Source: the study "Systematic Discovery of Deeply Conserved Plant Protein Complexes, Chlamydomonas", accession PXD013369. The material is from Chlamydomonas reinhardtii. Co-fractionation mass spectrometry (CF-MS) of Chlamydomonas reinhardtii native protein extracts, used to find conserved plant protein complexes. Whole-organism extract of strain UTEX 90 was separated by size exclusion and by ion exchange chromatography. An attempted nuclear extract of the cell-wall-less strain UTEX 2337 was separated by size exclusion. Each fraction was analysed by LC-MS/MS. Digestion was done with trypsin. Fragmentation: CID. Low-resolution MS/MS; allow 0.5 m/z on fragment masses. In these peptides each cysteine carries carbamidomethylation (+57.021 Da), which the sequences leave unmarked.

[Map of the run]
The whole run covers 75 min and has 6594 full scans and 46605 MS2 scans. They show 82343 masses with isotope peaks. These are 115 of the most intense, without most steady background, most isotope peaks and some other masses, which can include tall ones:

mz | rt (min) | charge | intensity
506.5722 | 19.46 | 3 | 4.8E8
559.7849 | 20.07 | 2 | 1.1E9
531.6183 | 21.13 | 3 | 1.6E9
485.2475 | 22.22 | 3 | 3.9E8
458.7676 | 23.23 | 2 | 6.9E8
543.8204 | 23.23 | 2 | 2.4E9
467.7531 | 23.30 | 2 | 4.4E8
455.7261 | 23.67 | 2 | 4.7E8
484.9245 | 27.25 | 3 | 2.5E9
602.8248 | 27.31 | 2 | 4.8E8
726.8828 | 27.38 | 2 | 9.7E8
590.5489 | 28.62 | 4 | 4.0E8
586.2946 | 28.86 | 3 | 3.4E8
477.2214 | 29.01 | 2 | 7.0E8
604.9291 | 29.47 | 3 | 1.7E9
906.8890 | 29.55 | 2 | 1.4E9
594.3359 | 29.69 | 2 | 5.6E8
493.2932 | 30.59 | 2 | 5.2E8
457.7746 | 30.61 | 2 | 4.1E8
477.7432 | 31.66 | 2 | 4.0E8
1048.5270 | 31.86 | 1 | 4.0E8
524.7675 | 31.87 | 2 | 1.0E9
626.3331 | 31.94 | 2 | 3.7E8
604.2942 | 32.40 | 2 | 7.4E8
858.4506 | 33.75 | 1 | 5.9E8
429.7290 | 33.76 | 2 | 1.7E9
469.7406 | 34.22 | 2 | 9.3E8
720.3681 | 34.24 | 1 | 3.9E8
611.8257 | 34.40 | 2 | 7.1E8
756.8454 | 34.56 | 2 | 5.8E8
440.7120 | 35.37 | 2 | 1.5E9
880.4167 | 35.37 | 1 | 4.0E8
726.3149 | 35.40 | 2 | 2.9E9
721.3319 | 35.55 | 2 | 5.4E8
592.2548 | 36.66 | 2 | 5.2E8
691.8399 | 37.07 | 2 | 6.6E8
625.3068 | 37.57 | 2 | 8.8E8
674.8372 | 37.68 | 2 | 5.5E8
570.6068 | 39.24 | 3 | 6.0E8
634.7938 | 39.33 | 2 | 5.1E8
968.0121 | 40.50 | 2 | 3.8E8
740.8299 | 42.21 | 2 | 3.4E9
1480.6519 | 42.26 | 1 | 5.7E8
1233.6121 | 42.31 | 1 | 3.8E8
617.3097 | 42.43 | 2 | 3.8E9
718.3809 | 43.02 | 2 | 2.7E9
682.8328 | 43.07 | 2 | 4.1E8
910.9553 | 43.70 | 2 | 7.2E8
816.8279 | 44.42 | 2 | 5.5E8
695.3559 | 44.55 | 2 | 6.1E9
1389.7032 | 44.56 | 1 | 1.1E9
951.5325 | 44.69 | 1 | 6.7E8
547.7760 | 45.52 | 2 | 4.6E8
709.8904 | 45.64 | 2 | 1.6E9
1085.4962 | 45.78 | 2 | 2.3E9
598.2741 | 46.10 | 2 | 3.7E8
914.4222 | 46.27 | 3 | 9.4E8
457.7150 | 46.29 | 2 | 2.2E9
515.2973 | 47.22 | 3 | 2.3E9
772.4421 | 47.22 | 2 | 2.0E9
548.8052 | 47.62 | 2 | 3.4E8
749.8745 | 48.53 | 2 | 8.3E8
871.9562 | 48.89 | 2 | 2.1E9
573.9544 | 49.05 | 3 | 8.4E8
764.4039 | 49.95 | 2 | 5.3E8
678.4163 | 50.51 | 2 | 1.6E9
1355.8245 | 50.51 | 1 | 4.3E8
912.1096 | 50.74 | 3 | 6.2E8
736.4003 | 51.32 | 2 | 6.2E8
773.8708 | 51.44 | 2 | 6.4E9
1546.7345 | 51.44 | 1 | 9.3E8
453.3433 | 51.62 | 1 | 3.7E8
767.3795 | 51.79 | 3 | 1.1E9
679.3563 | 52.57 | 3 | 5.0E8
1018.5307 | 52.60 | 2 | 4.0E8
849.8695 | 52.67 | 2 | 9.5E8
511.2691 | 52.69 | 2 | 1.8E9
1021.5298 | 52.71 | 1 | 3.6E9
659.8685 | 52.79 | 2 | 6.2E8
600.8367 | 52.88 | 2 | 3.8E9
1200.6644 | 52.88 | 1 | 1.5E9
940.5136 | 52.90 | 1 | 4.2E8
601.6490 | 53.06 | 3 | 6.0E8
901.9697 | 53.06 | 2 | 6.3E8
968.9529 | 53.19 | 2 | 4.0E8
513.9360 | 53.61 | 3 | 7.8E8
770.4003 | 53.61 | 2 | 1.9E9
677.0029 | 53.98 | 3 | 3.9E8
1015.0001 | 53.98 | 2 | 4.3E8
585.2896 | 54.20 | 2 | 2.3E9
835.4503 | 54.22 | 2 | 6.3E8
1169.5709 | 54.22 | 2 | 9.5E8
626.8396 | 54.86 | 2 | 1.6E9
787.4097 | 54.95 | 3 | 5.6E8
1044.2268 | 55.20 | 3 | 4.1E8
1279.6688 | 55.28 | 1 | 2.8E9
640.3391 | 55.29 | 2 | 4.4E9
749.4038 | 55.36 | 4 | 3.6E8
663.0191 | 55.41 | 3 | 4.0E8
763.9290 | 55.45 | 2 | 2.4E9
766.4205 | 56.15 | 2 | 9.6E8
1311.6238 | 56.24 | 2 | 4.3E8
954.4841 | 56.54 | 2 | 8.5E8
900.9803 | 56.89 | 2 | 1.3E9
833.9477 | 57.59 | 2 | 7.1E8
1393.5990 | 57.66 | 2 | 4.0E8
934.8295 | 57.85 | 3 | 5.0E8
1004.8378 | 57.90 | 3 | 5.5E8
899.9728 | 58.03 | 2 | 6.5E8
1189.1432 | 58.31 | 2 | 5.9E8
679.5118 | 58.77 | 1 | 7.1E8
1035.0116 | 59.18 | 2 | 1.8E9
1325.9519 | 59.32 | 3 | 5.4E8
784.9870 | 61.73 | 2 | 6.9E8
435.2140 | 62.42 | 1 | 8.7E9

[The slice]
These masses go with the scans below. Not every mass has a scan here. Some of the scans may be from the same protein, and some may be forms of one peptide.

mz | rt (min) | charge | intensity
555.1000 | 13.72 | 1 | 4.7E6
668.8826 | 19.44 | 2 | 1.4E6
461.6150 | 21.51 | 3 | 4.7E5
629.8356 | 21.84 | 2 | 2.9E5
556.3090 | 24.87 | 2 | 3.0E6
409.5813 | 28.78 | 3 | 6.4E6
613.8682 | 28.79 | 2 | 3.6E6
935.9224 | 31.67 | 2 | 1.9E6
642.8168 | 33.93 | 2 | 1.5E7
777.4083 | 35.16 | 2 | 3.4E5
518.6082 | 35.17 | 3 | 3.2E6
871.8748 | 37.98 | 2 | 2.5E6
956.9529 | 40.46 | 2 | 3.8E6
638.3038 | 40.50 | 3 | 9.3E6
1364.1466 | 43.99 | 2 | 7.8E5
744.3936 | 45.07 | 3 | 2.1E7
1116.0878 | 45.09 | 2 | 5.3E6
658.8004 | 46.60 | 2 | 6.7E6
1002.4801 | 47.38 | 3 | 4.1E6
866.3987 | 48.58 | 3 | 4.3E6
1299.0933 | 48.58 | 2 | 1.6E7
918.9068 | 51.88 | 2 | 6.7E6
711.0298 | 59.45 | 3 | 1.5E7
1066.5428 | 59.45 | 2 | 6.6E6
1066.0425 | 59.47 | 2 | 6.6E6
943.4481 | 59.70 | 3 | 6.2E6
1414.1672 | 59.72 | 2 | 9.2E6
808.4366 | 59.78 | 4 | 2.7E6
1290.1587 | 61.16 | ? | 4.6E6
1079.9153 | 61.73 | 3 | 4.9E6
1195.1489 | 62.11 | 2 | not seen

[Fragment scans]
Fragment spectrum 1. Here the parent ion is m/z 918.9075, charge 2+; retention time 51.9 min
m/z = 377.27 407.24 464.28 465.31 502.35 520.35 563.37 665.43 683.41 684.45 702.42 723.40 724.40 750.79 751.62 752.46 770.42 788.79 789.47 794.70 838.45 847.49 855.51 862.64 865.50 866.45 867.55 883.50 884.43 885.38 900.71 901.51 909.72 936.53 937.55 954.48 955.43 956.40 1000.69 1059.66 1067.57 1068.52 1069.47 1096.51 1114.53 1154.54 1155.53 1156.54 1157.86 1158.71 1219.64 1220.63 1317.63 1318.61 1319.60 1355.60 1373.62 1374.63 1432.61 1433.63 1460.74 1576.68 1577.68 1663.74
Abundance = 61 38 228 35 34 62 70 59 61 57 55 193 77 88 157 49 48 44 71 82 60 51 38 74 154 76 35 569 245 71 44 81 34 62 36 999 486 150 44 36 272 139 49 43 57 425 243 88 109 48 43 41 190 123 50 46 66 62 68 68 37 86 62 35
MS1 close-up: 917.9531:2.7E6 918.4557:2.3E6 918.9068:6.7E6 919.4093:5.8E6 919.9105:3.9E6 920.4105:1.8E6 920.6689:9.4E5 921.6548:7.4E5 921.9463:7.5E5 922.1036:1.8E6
Best candidate: LFGSDYSIACCVSAMR, 99%
Source protein: formate C-acetyltransferase (CHLRE_01g044800v5, A0A2K3E7P1)
Ions assigned: 954.48: y8 | 883.50: b8 or y7 | 955.43: y8 iso1 | 1154.54: y10 | 1067.57: y9 | 1155.53: y10 iso1 | 464.28: y4 | 723.40: y6 | 1317.63: y11 | 751.62: y13-H2O^2+ | 865.50: b8-H2O | 1068.52: y9 iso1 | 1318.61: y11 iso1 | 1576.68: y14 | 724.40: y6 iso1 | 862.64: y15^2+ | 563.37: y5 | 1433.63: y12 iso1 | 1432.61: y12 | 1373.62: b12 | 1374.63: b12 iso1 | 1577.68: y14 iso1 | 520.35: b5 | 683.41: b6 | 665.43: b6-H2O | 1114.53: b10 | 770.42: b7 | 1355.60: b12-H2O | 788.79: y14^2+ | 1096.51: b10-H2O | 855.51: a8 | 1460.74: b13 | 465.31: y4 iso1 | 502.35: b5-H2O

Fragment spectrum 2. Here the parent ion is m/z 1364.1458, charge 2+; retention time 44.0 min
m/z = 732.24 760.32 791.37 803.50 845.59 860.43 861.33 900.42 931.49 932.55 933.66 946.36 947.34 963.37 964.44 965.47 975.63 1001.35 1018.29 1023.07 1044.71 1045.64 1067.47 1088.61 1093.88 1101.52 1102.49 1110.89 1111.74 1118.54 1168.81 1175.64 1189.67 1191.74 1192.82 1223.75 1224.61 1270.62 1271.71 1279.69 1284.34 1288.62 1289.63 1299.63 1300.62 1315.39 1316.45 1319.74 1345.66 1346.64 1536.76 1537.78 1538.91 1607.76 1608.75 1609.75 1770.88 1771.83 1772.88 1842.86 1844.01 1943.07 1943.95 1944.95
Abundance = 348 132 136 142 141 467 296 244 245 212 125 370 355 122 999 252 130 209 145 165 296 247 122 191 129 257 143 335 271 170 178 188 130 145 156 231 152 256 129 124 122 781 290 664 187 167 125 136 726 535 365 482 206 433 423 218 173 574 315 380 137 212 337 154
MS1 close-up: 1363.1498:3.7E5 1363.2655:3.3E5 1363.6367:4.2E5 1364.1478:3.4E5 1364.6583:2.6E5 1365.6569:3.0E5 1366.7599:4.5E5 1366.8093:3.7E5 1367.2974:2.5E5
Best candidate: YVQDNYTAYAGNSSFLAGPTDNTKK picked at isotope +2, 75% / YVQDNYTAYAGN[+0.9840]SSFLAGPTDNTKK picked at isotope +1, 10% / YVQDNYTAYAGNSSFLAGPTDN[+0.9840]TKK picked at isotope +1, 5%
Source protein: formate C-acetyltransferase (CHLRE_01g044800v5, A0A2K3E7P1)
Ions assigned under the best match: 860.43: y8 | 1607.76: y16 | 1608.75: y16 iso1 | 1536.76: y15 | 1110.89: y21^2+ | 861.33: y8 iso1 | 1044.71: y10 | 1101.52: b9-NH3 | 1045.64: y10 iso1 | 931.49: y9 | 1943.07: y19 | 1770.88: y17 | 1118.54: b9 | 1191.74: y11 | 1102.49: b9-NH3 iso1 | 803.50: y7 | 1189.67: b10

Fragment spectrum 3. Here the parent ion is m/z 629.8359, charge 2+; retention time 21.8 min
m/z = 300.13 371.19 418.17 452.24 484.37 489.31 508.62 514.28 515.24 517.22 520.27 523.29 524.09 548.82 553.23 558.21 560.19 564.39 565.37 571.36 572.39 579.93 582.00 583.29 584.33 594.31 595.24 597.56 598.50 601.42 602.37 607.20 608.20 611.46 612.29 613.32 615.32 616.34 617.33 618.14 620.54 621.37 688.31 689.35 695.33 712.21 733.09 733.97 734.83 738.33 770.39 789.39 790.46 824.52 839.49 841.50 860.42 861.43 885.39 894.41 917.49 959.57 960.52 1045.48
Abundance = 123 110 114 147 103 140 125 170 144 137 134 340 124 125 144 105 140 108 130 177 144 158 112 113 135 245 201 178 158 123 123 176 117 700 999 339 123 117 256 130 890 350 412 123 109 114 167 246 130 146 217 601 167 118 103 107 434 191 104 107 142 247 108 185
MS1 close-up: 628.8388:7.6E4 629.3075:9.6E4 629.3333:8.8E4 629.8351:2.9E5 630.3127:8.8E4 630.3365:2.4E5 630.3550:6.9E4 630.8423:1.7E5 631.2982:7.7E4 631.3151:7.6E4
Best candidate: EAVVATGAAAAAEK, 99%
Source protein: Inositol hexakisphosphate and diphosphoinositol-pentakisphosphate kinase (CHLRE_03g185500v5, A0A2K3DY21)
Ions assigned: 620.54: prec-H2O^2+ | 789.39: y9 | 860.42: y10 | 688.31: y8 | 959.57: y11 | 770.39: b9 | 861.43: y10 iso1 | 571.36: b6 | 790.46: y9 iso1 | 452.24: b5-H2O | 553.23: b6-H2O | 489.31: y5 | 560.19: y6 | 565.37: y13^2+ | 689.35: y8 iso1 | 300.13: b3 | 418.17: y4 | 371.19: a4 | 960.52: y11 iso1 | 894.41: b11-H2O | 841.50: b10

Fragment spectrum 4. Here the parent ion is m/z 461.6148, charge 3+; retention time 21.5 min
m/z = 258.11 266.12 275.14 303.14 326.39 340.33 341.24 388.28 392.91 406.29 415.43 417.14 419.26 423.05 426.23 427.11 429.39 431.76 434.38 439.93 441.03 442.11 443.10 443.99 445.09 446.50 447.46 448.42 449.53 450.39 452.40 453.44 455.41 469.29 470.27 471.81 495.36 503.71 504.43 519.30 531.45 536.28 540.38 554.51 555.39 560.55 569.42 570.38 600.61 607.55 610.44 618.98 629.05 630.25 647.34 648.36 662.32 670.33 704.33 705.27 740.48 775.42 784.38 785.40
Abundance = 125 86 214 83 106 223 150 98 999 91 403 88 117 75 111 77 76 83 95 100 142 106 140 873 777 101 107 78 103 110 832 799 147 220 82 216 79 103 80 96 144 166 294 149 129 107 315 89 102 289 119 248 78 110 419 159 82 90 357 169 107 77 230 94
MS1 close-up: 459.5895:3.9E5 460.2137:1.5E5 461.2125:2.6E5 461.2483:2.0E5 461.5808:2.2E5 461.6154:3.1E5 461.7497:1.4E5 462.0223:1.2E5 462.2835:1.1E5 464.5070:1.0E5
Best candidate: RAIKPLGGVNMVK, 99%
Source protein: formate C-acetyltransferase (CHLRE_01g044800v5, A0A2K3E7P1)
Ions assigned: 647.34: y6 | 704.33: y7 | 569.42: b11^2+ | 618.98: b12^2+ | 340.33: b6^2+ | 469.29: b4 | 705.27: y7 iso1 | 648.36: y6 iso1 | 503.71: b10^2+ | 470.27: b4 iso1 | 775.42: b8-H2O

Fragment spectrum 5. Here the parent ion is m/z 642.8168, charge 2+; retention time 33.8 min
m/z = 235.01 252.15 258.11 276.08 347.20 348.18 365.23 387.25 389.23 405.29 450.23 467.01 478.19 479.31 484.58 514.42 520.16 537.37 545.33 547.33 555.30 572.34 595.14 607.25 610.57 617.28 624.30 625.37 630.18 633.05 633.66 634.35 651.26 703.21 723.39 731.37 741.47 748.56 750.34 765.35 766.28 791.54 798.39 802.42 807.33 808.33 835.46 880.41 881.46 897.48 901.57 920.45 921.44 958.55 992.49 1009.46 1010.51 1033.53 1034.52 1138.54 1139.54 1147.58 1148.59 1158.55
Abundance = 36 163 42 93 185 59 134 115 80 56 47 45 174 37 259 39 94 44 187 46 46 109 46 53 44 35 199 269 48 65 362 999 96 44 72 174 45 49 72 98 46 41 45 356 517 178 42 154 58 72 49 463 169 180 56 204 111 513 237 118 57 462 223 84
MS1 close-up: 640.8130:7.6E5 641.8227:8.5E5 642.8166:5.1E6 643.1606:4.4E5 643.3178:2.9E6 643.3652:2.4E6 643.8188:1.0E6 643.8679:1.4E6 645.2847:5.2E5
Best candidate: HNLLGVMDEEK, 99%
Source protein: formate C-acetyltransferase (CHLRE_01g044800v5, A0A2K3E7P1)
Ions assigned: 807.33: y7 | 1033.53: y9 | 920.45: y8 | 1147.58: y10 | 633.66: prec-H2O^2+ | 1034.52: y9 iso1 | 1148.59: y10 iso1 | 1009.46: b9 | 347.20: b3-H2O | 808.33: y7 iso1 | 478.19: b4 | 921.44: y8 iso1 | 252.15: b2 | 880.41: b8 | 365.23: b3 | 1138.54: b10 | 387.25: y3-H2O | 1010.51: b9 iso1 | 765.35: b7 | 651.26: y5 | 520.16: y4 | 276.08: y2 | 750.34: y6 | 881.46: b8 iso1 | 1139.54: b10 iso1 | 405.29: y3 | 992.49: b9-NH3 | 450.23: a4 | 766.28: b7 iso1 | 258.11: y2-H2O | 479.31: b4 iso1 | 235.01: b2-NH3 | 617.28: b6-NH3

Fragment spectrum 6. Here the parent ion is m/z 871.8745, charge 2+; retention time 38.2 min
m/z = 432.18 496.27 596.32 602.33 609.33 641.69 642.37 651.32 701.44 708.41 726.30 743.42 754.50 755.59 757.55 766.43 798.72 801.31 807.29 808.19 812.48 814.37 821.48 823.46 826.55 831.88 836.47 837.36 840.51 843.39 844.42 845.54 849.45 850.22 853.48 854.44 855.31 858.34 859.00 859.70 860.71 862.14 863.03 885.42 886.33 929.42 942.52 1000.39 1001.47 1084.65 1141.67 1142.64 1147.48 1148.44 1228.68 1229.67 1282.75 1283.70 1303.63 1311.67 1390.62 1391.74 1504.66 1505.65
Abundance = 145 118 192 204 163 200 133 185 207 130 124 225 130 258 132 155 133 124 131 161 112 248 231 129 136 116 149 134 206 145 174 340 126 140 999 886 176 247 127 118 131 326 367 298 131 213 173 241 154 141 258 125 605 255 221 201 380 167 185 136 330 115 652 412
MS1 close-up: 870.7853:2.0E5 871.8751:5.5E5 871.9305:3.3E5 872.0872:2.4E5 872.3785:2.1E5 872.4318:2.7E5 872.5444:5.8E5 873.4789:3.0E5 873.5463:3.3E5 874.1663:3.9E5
Best candidate: THNSGVFDAYTDEMR, 99%
Source protein: formate C-acetyltransferase (CHLRE_01g044800v5, A0A2K3E7P1)
Ions assigned: 1504.66: y13 | 1147.48: y9 | 1505.65: y13 iso1 | 863.03: prec-H2O^2+ | 1390.62: y12 | 885.42: y7 | 1148.44: y9 iso1 | 814.37: y6 | 858.34: b8 | 1000.39: y8 | 821.48: y14^2+ | 743.42: b7 | 929.42: b9 | 596.32: b6 | 1303.63: y11 | 651.32: y5 | 1001.47: y8 iso1 | 886.33: y7 iso1 | 726.30: b7-NH3 | 1391.74: y12 iso1

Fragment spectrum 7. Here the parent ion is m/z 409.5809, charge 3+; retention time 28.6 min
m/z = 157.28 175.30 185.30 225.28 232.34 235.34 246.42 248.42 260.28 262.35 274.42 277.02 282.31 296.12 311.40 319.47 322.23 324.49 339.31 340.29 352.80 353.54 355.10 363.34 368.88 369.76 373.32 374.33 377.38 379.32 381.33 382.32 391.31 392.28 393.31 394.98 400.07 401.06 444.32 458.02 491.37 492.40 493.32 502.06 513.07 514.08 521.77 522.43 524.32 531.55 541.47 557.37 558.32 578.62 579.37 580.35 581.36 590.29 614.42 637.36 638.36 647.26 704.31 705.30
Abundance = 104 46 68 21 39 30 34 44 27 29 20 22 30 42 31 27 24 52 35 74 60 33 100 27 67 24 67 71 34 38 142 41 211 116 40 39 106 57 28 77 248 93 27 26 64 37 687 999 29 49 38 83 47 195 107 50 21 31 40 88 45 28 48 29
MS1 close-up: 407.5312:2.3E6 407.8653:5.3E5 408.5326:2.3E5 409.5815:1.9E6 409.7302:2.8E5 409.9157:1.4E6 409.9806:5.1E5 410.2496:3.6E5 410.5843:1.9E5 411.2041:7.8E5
Best candidate: AIKPLGGVNMVK, 99%
Source protein: formate C-acetyltransferase (CHLRE_01g044800v5, A0A2K3E7P1)
Ions assigned: 521.77: y10^2+ | 491.37: y4 or b10^2+ | 578.62: y11^2+ | 157.28: b3^2+ or a2 | 637.36: b7 | 185.30: b2 | 704.31: y7 | 638.36: b7 iso1 | 377.38: y3 | 590.29: y5

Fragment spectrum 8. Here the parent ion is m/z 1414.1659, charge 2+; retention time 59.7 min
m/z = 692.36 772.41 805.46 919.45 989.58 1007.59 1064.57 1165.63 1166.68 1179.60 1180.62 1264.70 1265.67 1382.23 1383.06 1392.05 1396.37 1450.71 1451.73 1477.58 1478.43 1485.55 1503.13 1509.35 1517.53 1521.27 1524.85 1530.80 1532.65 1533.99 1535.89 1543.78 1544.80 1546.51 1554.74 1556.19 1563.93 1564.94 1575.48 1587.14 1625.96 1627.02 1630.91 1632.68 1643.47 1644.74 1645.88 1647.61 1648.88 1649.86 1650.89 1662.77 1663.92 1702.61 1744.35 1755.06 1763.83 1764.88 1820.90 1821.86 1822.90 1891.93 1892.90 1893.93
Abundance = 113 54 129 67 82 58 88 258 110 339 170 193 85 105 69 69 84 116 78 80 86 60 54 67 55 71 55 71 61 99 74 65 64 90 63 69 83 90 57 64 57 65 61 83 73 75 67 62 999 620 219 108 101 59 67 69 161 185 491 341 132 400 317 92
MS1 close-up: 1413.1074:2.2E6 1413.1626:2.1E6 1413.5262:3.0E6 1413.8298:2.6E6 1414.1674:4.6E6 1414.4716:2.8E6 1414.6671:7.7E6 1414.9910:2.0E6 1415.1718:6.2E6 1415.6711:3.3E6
Best candidate: TPEYNALFAGDPTWVTCVLGGTDASGK, 90%
Source protein: formate C-acetyltransferase (CHLRE_01g044800v5, A0A2K3E7P1)
Ions assigned: 1648.88: y16 | 1649.86: y16 iso1 | 1820.90: y18 | 1891.93: y19 | 1821.86: y18 iso1 | 1179.60: b11 | 1892.90: y19 iso1 | 1165.63: y12 | 1264.70: y13 | 1180.62: b11 iso1 | 1763.83: y17 or b16 | 805.46: y9 | 1450.71: y14 | 692.36: y8 | 1166.68: y12 iso1 | 1662.77: b15 | 1663.92: b15 iso1 | 1064.57: y11 or b10 | 1265.67: y13 iso1 | 989.58: b9-H2O | 1451.73: y14 iso1 | 1644.74: b15-H2O | 919.45: b8-NH3 | 1630.91: y16-H2O | 1007.59: b9 | 772.41: b7-NH3

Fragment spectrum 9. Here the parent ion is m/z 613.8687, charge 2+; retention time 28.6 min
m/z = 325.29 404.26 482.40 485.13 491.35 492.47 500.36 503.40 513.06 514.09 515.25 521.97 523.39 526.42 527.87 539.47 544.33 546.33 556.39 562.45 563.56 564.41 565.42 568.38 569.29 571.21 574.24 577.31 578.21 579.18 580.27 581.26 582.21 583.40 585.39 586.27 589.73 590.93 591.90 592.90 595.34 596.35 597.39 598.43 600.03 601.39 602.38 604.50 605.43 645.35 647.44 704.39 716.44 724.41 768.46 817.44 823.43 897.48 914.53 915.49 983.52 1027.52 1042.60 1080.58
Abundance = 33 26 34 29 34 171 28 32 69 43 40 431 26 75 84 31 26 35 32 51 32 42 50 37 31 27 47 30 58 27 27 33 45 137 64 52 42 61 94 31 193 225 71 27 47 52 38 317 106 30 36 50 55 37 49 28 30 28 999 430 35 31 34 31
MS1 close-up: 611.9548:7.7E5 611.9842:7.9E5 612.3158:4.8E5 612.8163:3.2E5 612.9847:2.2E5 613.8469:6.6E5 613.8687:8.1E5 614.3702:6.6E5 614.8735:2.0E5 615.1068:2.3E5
Best candidate: AIKPLGGVNMVK, 99%
Source protein: formate C-acetyltransferase (CHLRE_01g044800v5, A0A2K3E7P1)
Ions assigned: 914.53: y9 | 521.97: y10^2+ | 915.49: y9 iso1 | 604.50: prec-H2O^2+ | 562.45: b6-H2O | 704.39: y7 | 647.44: y6 | 1042.60: y10 | 491.35: y4 | 1080.58: b11 | 817.44: y8 | 897.48: y9-NH3 | 580.27: b6 | 523.39: b5

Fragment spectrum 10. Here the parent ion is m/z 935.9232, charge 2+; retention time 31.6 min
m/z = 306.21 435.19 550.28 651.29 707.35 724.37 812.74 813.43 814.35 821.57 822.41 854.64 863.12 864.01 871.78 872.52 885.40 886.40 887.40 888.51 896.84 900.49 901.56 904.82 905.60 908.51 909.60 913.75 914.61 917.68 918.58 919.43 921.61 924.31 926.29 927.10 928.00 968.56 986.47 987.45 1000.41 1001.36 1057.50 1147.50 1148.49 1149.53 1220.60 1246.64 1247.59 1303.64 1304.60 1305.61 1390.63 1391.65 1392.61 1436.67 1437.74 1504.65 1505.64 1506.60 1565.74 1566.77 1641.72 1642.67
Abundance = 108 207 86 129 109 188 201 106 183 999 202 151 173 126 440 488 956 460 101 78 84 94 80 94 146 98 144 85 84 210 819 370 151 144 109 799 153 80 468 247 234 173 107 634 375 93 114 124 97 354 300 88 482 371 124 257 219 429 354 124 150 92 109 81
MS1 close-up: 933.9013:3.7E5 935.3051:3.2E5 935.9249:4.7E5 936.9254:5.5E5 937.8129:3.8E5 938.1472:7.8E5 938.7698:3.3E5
Compared with scan 6, this peptide measures about 128.10 Da heavier. Recurring here: that scan's y6, y7, y8, y9, y11, y12, y13 and y14^2+. Shifted by that mass: scan 6's b6 to 724.37 (b7 here), b8 to 986.47 (b9 here), b9 to 1057.50 (b10 here).
Best candidate: KTHNSGVFDAYTDEMR, 99%
Source protein: formate C-acetyltransferase (CHLRE_01g044800v5, A0A2K3E7P1)
Ions assigned: 821.57: y14^2+ | 885.40: y7 | 927.10: prec-H2O^2+ | 1147.50: y9 | 1390.63: y12 | 986.47: b9 | 886.40: y7 iso1 | 871.78: y15^2+ | 1504.65: y13 | 1148.49: y9 iso1 | 1391.65: y12 iso1 | 1303.64: y11 | 1505.64: y13 iso1 | 1304.60: y11 iso1 | 1436.67: b13 | 987.45: b9 iso1 | 1000.41: y8 | 1437.74: b13 iso1 | 435.19: y3 | 724.37: b7 | 814.35: y6 | 1001.36: y8 iso1 | 1565.74: b14 | 651.29: y5 | 1246.64: y10 | 1220.60: b11 | 1641.72: y14 | 707.35: b7-NH3 | 306.21: y2 | 1057.50: b10 | 1247.59: y10 iso1 | 1566.77: b14 iso1 | 550.28: y4 or b5-H2O | 1642.67: y14 iso1 | 968.56: b9-H2O

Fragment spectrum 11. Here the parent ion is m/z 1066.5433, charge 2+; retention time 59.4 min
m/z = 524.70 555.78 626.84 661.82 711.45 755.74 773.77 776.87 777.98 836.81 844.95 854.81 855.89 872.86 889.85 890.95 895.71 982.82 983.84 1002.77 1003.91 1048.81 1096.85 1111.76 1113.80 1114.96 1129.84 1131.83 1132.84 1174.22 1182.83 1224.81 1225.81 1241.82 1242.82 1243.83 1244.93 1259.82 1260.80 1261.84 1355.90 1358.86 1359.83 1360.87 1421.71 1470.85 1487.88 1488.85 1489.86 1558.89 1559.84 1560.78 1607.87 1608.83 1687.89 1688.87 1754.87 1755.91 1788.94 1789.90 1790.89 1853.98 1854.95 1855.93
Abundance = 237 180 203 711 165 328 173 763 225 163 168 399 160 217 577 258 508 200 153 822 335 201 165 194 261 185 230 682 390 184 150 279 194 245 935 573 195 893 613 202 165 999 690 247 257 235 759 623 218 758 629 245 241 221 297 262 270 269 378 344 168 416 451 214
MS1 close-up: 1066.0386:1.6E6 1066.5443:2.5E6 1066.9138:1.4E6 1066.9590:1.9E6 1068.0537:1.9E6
Best candidate: AGTITEAEVQELIDHFVMK picked at isotope +1, 99%
Source protein: formate C-acetyltransferase (CHLRE_01g044800v5, A0A2K3E7P1)
Ions assigned: 1358.86: y11 | 1242.82: b12 | 1259.82: y10 | 1002.77: y8 | 1487.88: y12 | 1558.89: y13 | 1359.83: y11 iso1 | 1131.83: y9 | 1559.84: y13 iso1 | 1488.85: y12 iso1 | 1260.80: y10 iso1 | 889.85: y7 | 1243.83: b12 iso1 | 1854.95: b17 iso1 | 1853.98: b17 | 1132.84: y9 iso1 | 1788.94: y15 | 1789.90: y15 iso1 | 1003.91: y8 iso1 | 1687.89: y14 | 1224.81: b12-H2O | 1754.87: b16 | 1755.91: b16 iso1 | 1688.87: y14 iso1 | 1113.80: y9-H2O | 890.95: y7 iso1 | 1241.82: y10-H2O | 1607.87: b15 | 1470.85: b14 | 1129.84: b11 | 1608.83: b15 iso1 | 1111.76: b11-H2O | 1114.96: y9-H2O iso1 | 773.77: b8 | 1355.90: b13

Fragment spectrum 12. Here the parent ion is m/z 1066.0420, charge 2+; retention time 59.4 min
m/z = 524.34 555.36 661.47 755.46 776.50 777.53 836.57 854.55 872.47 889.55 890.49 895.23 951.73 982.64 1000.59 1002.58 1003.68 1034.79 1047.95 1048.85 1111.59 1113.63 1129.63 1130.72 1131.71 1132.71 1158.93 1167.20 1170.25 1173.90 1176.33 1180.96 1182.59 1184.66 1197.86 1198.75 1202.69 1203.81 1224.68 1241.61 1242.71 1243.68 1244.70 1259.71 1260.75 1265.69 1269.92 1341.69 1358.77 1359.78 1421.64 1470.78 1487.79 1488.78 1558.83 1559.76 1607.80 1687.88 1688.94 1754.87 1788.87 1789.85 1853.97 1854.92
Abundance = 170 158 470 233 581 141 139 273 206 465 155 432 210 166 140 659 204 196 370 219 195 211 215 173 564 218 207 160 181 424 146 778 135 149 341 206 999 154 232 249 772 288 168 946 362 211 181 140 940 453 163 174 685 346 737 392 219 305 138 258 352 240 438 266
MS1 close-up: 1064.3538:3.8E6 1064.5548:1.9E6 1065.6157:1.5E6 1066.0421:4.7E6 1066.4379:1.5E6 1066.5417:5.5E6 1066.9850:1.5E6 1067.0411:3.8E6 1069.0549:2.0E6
Best candidate: AGTITEAEVQELIDHFVMK, 99%
Source protein: formate C-acetyltransferase (CHLRE_01g044800v5, A0A2K3E7P1)
Ions assigned: 1259.71: y10 | 1358.77: y11 | 1242.71: b12 | 1558.83: y13 | 1487.79: y12 | 1002.58: y8 | 776.50: y6 | 1131.71: y9 | 661.47: y5 | 889.55: y7 | 1359.78: y11 iso1 | 1853.97: b17 | 895.23: y15^2+ | 1559.76: y13 iso1 | 1260.75: y10 iso1 | 1788.87: y15 | 1488.78: y12 iso1 | 1687.88: y14 | 1243.68: b12 iso1 | 854.55: b9-H2O | 1854.92: b17 iso1 | 1754.87: b16 | 1241.61: y10-H2O | 1789.85: y15 iso1 | 755.46: b8-H2O | 1224.68: b12-H2O | 1607.80: b15 | 1132.71: y9 iso1 | 1129.63: b11 | 1113.63: y9-H2O | 951.73: y16^2+ | 872.47: b9 | 1003.68: y8 iso1 | 1111.59: b11-H2O | 1470.78: b14 | 1130.72: b11 iso1 | 524.34: y4 | 555.36: b6-H2O | 890.49: y7 iso1 | 777.53: y6 iso1 | 1341.69: y11-NH3 | 1000.59: b10 | 1688.94: y14 iso1

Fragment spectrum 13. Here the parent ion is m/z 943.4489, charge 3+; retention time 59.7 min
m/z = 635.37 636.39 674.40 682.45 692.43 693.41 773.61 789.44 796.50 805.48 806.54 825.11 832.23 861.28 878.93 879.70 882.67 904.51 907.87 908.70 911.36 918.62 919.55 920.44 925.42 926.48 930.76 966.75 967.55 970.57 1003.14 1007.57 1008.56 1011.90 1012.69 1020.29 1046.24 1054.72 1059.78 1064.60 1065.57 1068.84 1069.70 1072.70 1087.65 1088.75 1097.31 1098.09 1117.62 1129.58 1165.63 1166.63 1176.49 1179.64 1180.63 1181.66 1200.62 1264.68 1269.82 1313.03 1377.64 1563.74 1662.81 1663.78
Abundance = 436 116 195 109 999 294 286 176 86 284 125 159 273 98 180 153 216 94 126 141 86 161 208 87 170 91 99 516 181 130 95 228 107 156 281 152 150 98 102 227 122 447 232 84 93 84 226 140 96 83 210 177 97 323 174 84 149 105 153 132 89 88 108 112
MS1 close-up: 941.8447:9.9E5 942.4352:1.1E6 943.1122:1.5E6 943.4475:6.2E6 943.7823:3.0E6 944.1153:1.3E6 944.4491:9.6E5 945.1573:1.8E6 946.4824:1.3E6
Best candidate: TPEYNALFAGDPTWVTCVLGGTDASGK picked at isotope +1, 90%
Source protein: formate C-acetyltransferase (CHLRE_01g044800v5, A0A2K3E7P1)
Ions assigned: 692.43: y8 | 1068.84: b19^2+ | 635.37: y7 | 1179.64: b11 | 693.41: y8 iso1 | 773.61: b14-H2O^2+ | 805.48: y9 | 832.23: b15^2+ | 1007.57: b9 | 1064.60: y11 or b10 | 1097.31: b20^2+ | 882.67: y17^2+ or b16^2+ | 1165.63: y12 | 674.40: y8-H2O | 1166.63: y12 iso1 | 789.44: b7 | 1180.63: b11 iso1 | 825.11: y16^2+ | 1020.29: y20^2+ | 806.54: y9 iso1 | 636.39: y7 iso1 | 1663.78: b15 iso1 | 1662.81: b15 | 1008.56: b9 iso1 | 1264.68: y13 | 1003.14: b18-H2O^2+ | 904.51: y10 | 1377.64: b13 | 1563.74: b14

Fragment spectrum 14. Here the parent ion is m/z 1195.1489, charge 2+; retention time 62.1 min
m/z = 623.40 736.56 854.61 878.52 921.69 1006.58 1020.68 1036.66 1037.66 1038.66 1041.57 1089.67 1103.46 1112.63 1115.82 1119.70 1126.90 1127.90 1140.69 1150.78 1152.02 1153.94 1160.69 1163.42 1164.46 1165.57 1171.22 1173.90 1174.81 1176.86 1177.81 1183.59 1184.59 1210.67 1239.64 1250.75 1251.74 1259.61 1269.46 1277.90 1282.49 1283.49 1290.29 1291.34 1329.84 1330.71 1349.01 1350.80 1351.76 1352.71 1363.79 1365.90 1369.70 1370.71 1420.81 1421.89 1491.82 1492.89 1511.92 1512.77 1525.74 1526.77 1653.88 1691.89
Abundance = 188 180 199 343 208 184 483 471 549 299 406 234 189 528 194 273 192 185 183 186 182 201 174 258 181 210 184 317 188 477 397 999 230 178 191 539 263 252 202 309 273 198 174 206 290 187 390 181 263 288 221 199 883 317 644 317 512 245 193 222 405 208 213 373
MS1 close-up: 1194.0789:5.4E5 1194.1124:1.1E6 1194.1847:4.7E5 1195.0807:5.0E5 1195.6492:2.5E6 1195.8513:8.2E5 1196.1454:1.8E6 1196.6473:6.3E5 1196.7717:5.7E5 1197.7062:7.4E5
Best candidate: NGLLNSVSIAGIMLTTQAVMVEK, 90%
Source protein: RuBisCO large subunit-binding protein subunit alpha, chloroplastic (Q42694)
Ions assigned: 1420.81: y13 | 1250.75: y11 | 1491.82: y14 | 1691.89: y16 | 1421.89: y13 iso1 | 1119.70: y10 | 1251.74: y11 iso1 | 1492.89: y14 iso1 | 1363.79: y12 | 1365.90: b14-H2O | 1006.58: y9

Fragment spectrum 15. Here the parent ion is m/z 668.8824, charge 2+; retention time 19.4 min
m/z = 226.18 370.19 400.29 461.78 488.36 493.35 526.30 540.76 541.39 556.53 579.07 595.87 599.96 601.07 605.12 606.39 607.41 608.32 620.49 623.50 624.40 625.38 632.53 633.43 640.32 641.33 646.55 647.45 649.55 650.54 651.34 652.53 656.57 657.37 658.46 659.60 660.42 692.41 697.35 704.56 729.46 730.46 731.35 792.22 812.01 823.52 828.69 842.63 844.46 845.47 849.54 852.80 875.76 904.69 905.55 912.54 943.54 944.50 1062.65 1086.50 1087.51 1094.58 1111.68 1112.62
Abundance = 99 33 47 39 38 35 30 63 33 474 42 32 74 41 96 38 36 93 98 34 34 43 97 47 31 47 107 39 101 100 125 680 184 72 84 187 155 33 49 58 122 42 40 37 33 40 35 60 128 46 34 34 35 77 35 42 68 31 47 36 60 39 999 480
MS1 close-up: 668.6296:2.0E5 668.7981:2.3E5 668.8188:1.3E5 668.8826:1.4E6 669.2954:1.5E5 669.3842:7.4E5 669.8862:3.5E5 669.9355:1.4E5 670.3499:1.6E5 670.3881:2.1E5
Best candidate: PKPAVDAGINVQK, 99%
Source protein: formate C-acetyltransferase (CHLRE_01g044800v5, A0A2K3E7P1)
Ions assigned: 1111.68: y11 | 1112.62: y11 iso1 | 556.53: y11^2+ | 844.46: y8 | 651.34: a7 | 729.46: y7 | 226.18: b2 | 620.49: y12^2+ | 608.32: b6 | 658.46: y6 | 943.54: y9 | 641.33: y6-NH3 | 1062.65: b11 | 845.47: y8 iso1 | 730.46: y7 iso1 | 1094.58: y11-NH3 | 488.36: y4 | 493.35: b5 | 849.54: b9 | 944.50: y9 iso1

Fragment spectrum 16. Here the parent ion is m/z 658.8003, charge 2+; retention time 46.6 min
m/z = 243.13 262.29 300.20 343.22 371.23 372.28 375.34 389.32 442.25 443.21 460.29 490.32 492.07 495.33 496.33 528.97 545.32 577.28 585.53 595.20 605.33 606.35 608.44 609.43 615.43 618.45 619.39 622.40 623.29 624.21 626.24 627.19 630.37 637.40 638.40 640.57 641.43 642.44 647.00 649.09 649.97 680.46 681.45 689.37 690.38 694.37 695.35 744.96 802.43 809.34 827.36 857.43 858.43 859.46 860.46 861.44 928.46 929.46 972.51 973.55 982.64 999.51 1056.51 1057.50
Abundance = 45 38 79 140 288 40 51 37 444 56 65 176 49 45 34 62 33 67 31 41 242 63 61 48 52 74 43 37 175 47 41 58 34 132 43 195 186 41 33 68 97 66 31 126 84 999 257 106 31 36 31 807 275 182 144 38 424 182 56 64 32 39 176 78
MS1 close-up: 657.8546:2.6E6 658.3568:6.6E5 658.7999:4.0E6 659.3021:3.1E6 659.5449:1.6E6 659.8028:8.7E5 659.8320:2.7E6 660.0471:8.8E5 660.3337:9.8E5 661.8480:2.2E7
Best candidate: EMGAAYGFDLSR, 99%
Source protein: formate C-acetyltransferase (CHLRE_01g044800v5, A0A2K3E7P1)
Ions assigned: 694.37: y6 | 857.43: y7 | 442.25: b5-H2O | 928.46: y8 | 371.23: b4-H2O | 858.43: y7 iso1 | 695.35: y6 iso1 | 605.33: b6-H2O | 929.46: y8 iso1 | 490.32: y4 | 1056.51: y10 | 623.29: b6 | 637.40: y5 | 649.97: prec-H2O^2+ | 300.20: b3-H2O | 1057.50: y10 iso1 | 460.29: b5 | 606.35: b6-H2O iso1 | 375.34: y3 | 624.21: b6 iso1 | 243.13: b2-H2O | 638.40: y5 iso1 | 372.28: b4-H2O iso1 | 999.51: y9 | 262.29: y2 | 809.34: b8-H2O | 827.36: b8

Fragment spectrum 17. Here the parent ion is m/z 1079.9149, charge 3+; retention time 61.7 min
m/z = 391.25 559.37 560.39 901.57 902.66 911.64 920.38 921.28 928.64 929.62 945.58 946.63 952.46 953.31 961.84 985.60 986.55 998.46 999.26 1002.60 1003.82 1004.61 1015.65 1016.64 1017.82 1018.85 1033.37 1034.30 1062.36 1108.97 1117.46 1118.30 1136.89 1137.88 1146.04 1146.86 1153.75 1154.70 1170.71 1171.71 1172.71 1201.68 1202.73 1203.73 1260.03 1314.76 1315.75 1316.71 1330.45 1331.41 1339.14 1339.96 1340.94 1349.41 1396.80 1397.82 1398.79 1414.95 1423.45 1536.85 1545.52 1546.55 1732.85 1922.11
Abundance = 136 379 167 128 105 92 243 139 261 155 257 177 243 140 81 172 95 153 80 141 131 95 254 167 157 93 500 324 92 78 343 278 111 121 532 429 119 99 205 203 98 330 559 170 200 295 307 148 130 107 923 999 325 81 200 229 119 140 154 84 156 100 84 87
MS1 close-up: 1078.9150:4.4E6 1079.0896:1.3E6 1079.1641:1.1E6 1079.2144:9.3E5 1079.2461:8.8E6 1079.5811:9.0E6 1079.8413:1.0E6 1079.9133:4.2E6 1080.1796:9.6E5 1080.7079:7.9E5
Best candidate: LLNTLYNLGPAPEPN[+0.9840]LTVLWNDNLPAPFK picked at isotope +2, 55% / LLNTLYNLGPAPEPNLTVLWN[+0.9840]DNLPAPFK picked at isotope +2, 20% / LLNTLYNLGPAPEPNLTVLWNDN[+0.9840]LPAPFK picked at isotope +2, 10%
Source protein: formate C-acetyltransferase (CHLRE_01g044800v5, A0A2K3E7P1)
Ions assigned under the best match: 1339.14: b24^2+ | 1202.73: y22^2+ | 1146.04: y21^2+ | 1033.37: y18^2+ | 559.37: y5 | 1117.46: y20^2+ | 1201.68: y10 | 1314.76: y11 | 928.64: b8-NH3 | 945.58: b8 | 1015.65: y9 | 920.38: y16^2+ | 1397.82: y25^2+ | 1170.71: b11 | 1260.03: y23^2+ | 1396.80: b13 | 946.63: b8 iso1 | 560.39: y5 iso1 | 1016.64: y9 iso1 | 1545.52: b28^2+ | 929.62: b8-NH3 iso1 | 1423.45: b26^2+ | 998.46: y9-NH3 | 1002.60: b9 | 391.25: y3 | 1330.45: b24-H2O^2+ | 901.57: y8 | 1153.75: b11-NH3 | 1154.70: b11-NH3 iso1 | 911.64: y16-H2O^2+ | 1922.11: b18 | 961.84: b18^2+

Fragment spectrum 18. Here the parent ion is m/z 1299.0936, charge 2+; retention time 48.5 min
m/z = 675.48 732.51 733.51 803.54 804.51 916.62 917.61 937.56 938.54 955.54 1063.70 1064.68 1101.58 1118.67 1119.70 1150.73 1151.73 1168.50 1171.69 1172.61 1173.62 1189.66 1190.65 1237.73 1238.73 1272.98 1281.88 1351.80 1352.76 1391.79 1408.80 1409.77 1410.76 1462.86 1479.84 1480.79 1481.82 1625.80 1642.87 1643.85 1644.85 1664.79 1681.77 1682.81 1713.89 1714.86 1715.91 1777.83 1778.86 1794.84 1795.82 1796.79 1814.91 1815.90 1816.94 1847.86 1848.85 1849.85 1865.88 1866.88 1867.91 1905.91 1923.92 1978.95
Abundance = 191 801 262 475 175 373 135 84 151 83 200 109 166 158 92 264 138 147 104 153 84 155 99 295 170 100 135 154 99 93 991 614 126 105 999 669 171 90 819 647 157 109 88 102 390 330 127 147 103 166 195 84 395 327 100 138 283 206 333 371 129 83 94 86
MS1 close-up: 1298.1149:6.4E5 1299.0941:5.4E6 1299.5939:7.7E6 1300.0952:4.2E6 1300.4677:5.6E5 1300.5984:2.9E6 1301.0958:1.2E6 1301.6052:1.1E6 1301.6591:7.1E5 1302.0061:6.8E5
Best candidate: YVQDNYTAYAGNSSFLAGPTDNTK, 99%
Source protein: formate C-acetyltransferase (CHLRE_01g044800v5, A0A2K3E7P1)
Ions assigned: 1479.84: y15 | 1408.80: y14 | 1642.87: y16 | 732.51: y7 | 1480.79: y15 iso1 | 1643.85: y16 iso1 | 1409.77: y14 iso1 | 803.54: y8 | 1814.91: y18 | 1713.89: y17 | 916.62: y9 | 1866.88: b17 iso1 | 1865.88: b17 | 1714.86: y17 iso1 | 1815.90: y18 iso1 | 1237.73: y12 | 1848.85: b17-NH3 | 1150.73: y11 | 733.51: y7 iso1 | 1849.85: b17-NH3 iso1 | 1063.70: y10 | 1795.82: b16 iso1 | 675.48: y6 | 804.51: y8 iso1 | 1238.73: y12 iso1 | 1101.58: b9-NH3 | 1794.84: b16 | 1118.67: b9 | 1189.66: b10 | 1351.80: y13 | 1172.61: b10-NH3 | 938.54: b8-NH3 | 1777.83: b16-NH3 | 1847.86: b17-H2O | 1151.73: y11 iso1 | 917.61: y9 iso1 | 1664.79: b15-NH3 | 1064.68: y10 iso1 | 1171.69: b10-H2O | 1778.86: b16-NH3 iso1 | 1682.81: b15 iso1 | 1190.65: b10 iso1 | 1352.76: y13 iso1 | 1391.79: y14-NH3 | 1119.70: b9 iso1 | 1681.77: b15 | 937.56: b8-H2O | 1173.62: b10-NH3 iso1 | 955.54: b8 | 1905.91: b18-NH3

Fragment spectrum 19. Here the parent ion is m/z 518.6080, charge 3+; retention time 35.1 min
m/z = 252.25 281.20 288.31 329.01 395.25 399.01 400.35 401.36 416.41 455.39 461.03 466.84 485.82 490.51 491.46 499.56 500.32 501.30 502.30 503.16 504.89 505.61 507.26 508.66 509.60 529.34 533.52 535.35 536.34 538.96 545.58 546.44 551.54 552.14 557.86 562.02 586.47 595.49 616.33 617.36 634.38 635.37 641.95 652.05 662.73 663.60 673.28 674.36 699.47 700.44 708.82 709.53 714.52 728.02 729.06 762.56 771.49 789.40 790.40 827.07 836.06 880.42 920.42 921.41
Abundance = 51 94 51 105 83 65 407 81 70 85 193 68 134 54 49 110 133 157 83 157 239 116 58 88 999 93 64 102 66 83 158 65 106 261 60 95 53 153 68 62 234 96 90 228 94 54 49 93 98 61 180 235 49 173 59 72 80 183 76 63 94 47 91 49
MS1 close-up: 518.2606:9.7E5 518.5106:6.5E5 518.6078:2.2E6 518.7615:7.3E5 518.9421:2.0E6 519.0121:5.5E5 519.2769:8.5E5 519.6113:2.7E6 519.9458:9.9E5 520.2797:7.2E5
Relative to scan 5, this peptide measures about 269.18 Da heavier. Shared peaks include that scan's b2 and b8. Moved by the same mass: scan 5's b3 to 634.38 (b6 here), y3 to 674.36 (y5 here), y4 to 789.40 (y6 here), y5 to 920.42 (y7 here).
Best candidate: HNLLGVMDEEKIR, 99%
Source protein: formate C-acetyltransferase (CHLRE_01g044800v5, A0A2K3E7P1)
Ions assigned: 634.38: b6 | 652.05: y11^2+ | 789.40: y6 | 708.82: y12^2+ | 595.49: y10^2+ | 505.61: b9^2+ | 535.35: b5 | 635.37: b6 iso1 | 674.36: y5 | 920.42: y7 | 538.96: y9^2+ | 395.25: y6^2+ | 790.40: y6 iso1 | 416.41: y3 | 252.25: b2 | 288.31: y2 | 921.41: y7 iso1 | 880.42: b8

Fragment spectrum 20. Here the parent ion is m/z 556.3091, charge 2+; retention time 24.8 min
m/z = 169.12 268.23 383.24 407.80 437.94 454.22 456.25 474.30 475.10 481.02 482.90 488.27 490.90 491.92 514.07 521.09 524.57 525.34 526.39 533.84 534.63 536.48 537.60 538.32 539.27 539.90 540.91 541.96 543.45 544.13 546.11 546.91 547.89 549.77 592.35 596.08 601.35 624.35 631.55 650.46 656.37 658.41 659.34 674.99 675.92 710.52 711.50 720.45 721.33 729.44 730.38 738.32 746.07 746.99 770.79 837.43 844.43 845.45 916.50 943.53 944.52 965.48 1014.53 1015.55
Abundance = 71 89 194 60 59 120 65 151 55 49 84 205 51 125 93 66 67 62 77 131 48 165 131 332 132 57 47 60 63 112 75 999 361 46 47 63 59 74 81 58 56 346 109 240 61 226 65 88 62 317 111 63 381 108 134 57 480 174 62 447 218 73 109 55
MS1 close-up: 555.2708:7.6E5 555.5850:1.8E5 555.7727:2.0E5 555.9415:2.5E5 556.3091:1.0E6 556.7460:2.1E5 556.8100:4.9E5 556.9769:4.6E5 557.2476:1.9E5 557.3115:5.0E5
Compared with scan 15, the neutral mass is about 225.15 Da lighter. Shared peaks include scan 15's y4, y6, y7, y8 and y9. Moved by the same mass: scan 15's b5 to 268.23 (b3 here), b6 to 383.24 (b4 here), b9 to 624.35 (b7 here), b11 to 837.43 (b9 here).
Best candidate: PAVDAGINVQK, 99%
Source protein: formate C-acetyltransferase (CHLRE_01g044800v5, A0A2K3E7P1)
Ions assigned: 546.91: prec-H2O^2+ | 844.43: y8 | 943.53: y9 | 658.41: y6 | 729.44: y7 | 944.52: y9 iso1 | 488.27: y4 | 383.24: b4 | 845.45: y8 iso1 | 454.22: b5 | 730.38: y7 iso1 | 659.34: y6 iso1 | 1014.53: y10 | 268.23: b3 | 720.45: b8-H2O | 624.35: b7 | 965.48: b10 | 169.12: b2 | 738.32: b8 | 601.35: y5 | 837.43: b9 | 1015.55: y10 iso1

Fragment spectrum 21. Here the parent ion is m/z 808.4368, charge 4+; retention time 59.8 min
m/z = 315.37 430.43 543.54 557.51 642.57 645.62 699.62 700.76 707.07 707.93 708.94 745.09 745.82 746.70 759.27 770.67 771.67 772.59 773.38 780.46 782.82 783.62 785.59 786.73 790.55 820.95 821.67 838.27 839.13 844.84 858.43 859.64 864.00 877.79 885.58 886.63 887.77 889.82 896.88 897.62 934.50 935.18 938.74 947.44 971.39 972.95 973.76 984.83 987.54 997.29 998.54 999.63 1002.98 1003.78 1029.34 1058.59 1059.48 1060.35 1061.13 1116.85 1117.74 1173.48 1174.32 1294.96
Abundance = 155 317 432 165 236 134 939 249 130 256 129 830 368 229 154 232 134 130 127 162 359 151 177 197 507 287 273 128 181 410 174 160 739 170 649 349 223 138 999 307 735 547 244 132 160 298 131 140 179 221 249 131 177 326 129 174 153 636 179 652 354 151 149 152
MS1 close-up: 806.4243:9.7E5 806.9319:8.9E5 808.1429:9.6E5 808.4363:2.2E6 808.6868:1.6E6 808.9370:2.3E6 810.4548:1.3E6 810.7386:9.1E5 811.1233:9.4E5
Best candidate: LLGKPFEVGYNAMIDKVENLLDAGVIDPAK picked at isotope +1, 95%
Source protein: RuBisCO large subunit-binding protein subunit alpha, chloroplastic (Q42694)
Ions assigned: 896.88: b25^3+ or y17-H2O^2+ | 699.62: y7 | 745.09: b20^3+ | 1116.85: b20^2+ | 885.58: y9 | 1060.35: b19^2+ | 543.54: y5 | 844.84: b23^3+ | 886.63: y9 iso1 | 430.43: y4 | 972.95: b27^3+ | 998.54: y10 | 700.76: y7 iso1 | 938.74: b17^2+ | 642.57: y6 | 770.67: y8 | 785.59: b7 | 971.39: y18^2+ | 315.37: y3 | 1294.96: b24^2+ | 1173.48: b21^2+ | 771.67: y8 iso1 | 645.62: b12^2+ | 999.63: y10 iso1

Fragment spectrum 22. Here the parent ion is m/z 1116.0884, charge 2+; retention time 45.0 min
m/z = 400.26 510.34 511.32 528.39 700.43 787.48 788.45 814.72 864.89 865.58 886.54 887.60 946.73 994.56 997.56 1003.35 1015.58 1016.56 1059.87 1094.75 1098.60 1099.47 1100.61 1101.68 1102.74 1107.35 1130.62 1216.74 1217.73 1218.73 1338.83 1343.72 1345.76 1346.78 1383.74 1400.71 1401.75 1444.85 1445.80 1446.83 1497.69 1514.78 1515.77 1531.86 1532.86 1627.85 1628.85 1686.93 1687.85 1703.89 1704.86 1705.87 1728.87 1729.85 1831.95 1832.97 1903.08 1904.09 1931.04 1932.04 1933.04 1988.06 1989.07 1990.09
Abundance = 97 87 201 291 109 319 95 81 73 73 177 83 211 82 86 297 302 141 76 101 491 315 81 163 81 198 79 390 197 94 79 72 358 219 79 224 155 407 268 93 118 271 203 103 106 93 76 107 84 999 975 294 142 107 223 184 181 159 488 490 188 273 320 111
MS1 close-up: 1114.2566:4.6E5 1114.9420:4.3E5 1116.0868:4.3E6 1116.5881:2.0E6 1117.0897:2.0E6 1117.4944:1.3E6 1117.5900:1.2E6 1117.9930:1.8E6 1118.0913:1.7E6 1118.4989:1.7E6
Best candidate: LLLYTLNGGRDEVSGDQVGPK, 99%
Source protein: formate C-acetyltransferase (CHLRE_01g044800v5, A0A2K3E7P1)
Ions assigned: 1703.89: b16 | 1704.86: b16 iso1 | 1932.04: b18 iso1 | 1931.04: b18 | 1444.85: b13 | 1216.74: b11 | 1345.76: b12 | 1989.07: b19 iso1 | 787.48: y8 | 1015.58: y10 | 1003.35: y19^2+ | 528.39: y5 | 1988.06: b19 | 1514.78: y15 | 1445.80: b13 iso1 | 1400.71: y14 | 1831.95: b17 | 1346.78: b12 iso1 | 946.73: y18^2+ | 1515.77: y15 iso1 | 511.32: y5-NH3 | 1107.35: prec-H2O^2+ | 1217.73: b11 iso1 | 1832.97: b17 iso1 | 1903.08: a18 | 886.54: y9 | 1101.68: b10 | 1401.75: y14 iso1 | 1728.87: y17 | 1016.56: y10 iso1 | 1497.69: y15-NH3 | 700.43: y7 | 1686.93: b16-NH3 | 1729.85: y17 iso1 | 1532.86: b14 iso1 | 1531.86: b14 | 400.26: y4 | 788.45: y8 iso1 | 1627.85: y16 | 510.34: y5-H2O | 997.56: y10-H2O | 1687.85: b16-NH3 iso1 | 887.60: y9 iso1 | 1102.74: b10 iso1 | 814.72: y16^2+ or b7-NH3 | 1130.62: y11 | 1383.74: y14-NH3 | 1059.87: y20^2+ | 1628.85: y16 iso1 | 864.89: y17^2+ | 1343.72: y13

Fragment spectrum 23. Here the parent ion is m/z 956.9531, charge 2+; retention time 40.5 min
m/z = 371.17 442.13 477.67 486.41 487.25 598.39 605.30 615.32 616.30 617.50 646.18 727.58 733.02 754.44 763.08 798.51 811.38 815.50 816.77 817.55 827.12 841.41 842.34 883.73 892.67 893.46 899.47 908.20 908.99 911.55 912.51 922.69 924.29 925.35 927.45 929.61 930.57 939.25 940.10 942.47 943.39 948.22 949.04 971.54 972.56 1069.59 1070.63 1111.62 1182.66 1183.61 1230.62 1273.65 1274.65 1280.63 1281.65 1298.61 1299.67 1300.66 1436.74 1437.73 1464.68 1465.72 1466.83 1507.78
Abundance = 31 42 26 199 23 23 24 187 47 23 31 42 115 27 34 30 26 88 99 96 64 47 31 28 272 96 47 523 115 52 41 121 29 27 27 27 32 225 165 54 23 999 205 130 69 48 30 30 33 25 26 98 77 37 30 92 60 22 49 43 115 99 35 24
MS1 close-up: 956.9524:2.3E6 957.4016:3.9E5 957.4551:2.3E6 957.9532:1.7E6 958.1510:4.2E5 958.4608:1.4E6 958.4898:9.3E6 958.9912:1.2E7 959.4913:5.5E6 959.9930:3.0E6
Best candidate: EMGAAYGFDLSRPAANSR, 99%
Source protein: formate C-acetyltransferase (CHLRE_01g044800v5, A0A2K3E7P1)
Ions assigned: 948.22: prec-H2O^2+ | 892.67: y17^2+ | 486.41: y9^2+ | 615.32: y6 | 971.54: y9 | 1273.65: y12-NH3 | 1298.61: b12 | 1274.65: y12-NH3 iso1 | 972.56: y9 iso1 | 1299.67: b12 iso1 | 942.47: b9 | 1436.74: y13-NH3 | 1069.59: y10-NH3 | 616.30: y6 iso1 | 841.41: y8-NH3 | 1437.73: y13-NH3 iso1 | 442.13: b5-H2O | 1280.63: b12-H2O | 763.08: y14^2+ | 371.17: b4-H2O | 842.34: y8-NH3 iso1 | 1070.63: y10-NH3 iso1 | 798.51: y15^2+ | 924.29: b9-H2O | 754.44: y7-NH3 | 1507.78: y14-NH3 | 605.30: b6-H2O | 598.39: y6-NH3 | 943.39: b9 iso1

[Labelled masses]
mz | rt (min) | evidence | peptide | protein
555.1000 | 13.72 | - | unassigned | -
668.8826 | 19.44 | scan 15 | PKPAVDAGINVQK | formate C-acetyltransferase (A0A2K3E7P1)
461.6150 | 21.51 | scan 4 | RAIKPLGGVNMVK | formate C-acetyltransferase (A0A2K3E7P1)
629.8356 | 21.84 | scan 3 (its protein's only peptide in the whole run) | EAVVATGAAAAAEK | Inositol hexakisphosphate and diphosphoinositol-pentakisphosphate kinase (A0A2K3DY21) (rests on one peptide)
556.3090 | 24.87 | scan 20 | PAVDAGINVQK | formate C-acetyltransferase (A0A2K3E7P1)
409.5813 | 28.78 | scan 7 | AIKPLGGVNMVK | formate C-acetyltransferase (A0A2K3E7P1)
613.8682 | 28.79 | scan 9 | AIKPLGGVNMVK | formate C-acetyltransferase (A0A2K3E7P1)
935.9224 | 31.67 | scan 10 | KTHNSGVFDAYTDEMR | formate C-acetyltransferase (A0A2K3E7P1)
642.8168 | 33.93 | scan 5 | HNLLGVMDEEK | formate C-acetyltransferase (A0A2K3E7P1)
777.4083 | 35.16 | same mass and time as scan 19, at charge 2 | HNLLGVMDEEKIR | formate C-acetyltransferase (A0A2K3E7P1)
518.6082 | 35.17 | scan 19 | HNLLGVMDEEKIR | formate C-acetyltransferase (A0A2K3E7P1)
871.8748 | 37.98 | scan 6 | THNSGVFDAYTDEMR | formate C-acetyltransferase (A0A2K3E7P1)
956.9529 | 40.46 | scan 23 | EMGAAYGFDLSRPAANSR | formate C-acetyltransferase (A0A2K3E7P1)
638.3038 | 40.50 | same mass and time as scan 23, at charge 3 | EMGAAYGFDLSRPAANSR | formate C-acetyltransferase (A0A2K3E7P1)
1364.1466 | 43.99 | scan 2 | YVQDNYTAYAGNSSFLAGPTDNTKK picked at isotope +2 (uncertain) | formate C-acetyltransferase (A0A2K3E7P1)
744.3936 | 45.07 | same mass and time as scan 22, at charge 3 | LLLYTLNGGRDEVSGDQVGPK | formate C-acetyltransferase (A0A2K3E7P1)
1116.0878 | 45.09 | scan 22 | LLLYTLNGGRDEVSGDQVGPK | formate C-acetyltransferase (A0A2K3E7P1)
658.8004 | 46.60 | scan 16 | EMGAAYGFDLSR | formate C-acetyltransferase (A0A2K3E7P1)
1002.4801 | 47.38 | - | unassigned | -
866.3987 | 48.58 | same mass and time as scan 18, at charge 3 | YVQDNYTAYAGNSSFLAGPTDNTK | formate C-acetyltransferase (A0A2K3E7P1)
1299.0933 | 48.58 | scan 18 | YVQDNYTAYAGNSSFLAGPTDNTK | formate C-acetyltransferase (A0A2K3E7P1)
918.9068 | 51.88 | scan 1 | LFGSDYSIACCVSAMR | formate C-acetyltransferase (A0A2K3E7P1)
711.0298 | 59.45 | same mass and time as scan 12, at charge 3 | AGTITEAEVQELIDHFVMK | formate C-acetyltransferase (A0A2K3E7P1)
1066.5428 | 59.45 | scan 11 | AGTITEAEVQELIDHFVMK picked at isotope +1 | formate C-acetyltransferase (A0A2K3E7P1)
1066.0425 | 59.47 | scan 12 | AGTITEAEVQELIDHFVMK | formate C-acetyltransferase (A0A2K3E7P1)
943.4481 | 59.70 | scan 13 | TPEYNALFAGDPTWVTCVLGGTDASGK picked at isotope +1 | formate C-acetyltransferase (A0A2K3E7P1)
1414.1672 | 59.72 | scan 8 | TPEYNALFAGDPTWVTCVLGGTDASGK | formate C-acetyltransferase (A0A2K3E7P1)
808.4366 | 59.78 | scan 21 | LLGKPFEVGYNAMIDKVENLLDAGVIDPAK picked at isotope +1 | RuBisCO large subunit-binding protein subunit alpha, chloroplastic (Q42694)
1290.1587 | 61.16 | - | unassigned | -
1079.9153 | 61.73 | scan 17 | LLNTLYNLGPAPEPN[+0.9840]LTVLWNDNLPAPFK picked at isotope +2 (uncertain) | formate C-acetyltransferase (A0A2K3E7P1)
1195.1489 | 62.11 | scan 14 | NGLLNSVSIAGIMLTTQAVMVEK | RuBisCO large subunit-binding protein subunit alpha, chloroplastic (Q42694)

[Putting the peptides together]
- Scans 1, 2, 4, 5, 6, 7, 8, 9, 10, 11, 12, 13, 15, 16, 17, 18, 19, 20, 22 and 23: 17 peptides of formate C-acetyltransferase (CHLRE_01g044800v5, A0A2K3E7P1). These scans cover residues 94-131, 185-197, 220-235, 280-292, 309-326, 367-385, 394-420, 430-458, 482-497 and 514-534 of its 830 residues.
- Scans 14 and 21: 2 peptides of RuBisCO large subunit-binding protein subunit alpha, chloroplastic (Q42694). These scans cover residues 504-533 and 537-559 of its 580 residues.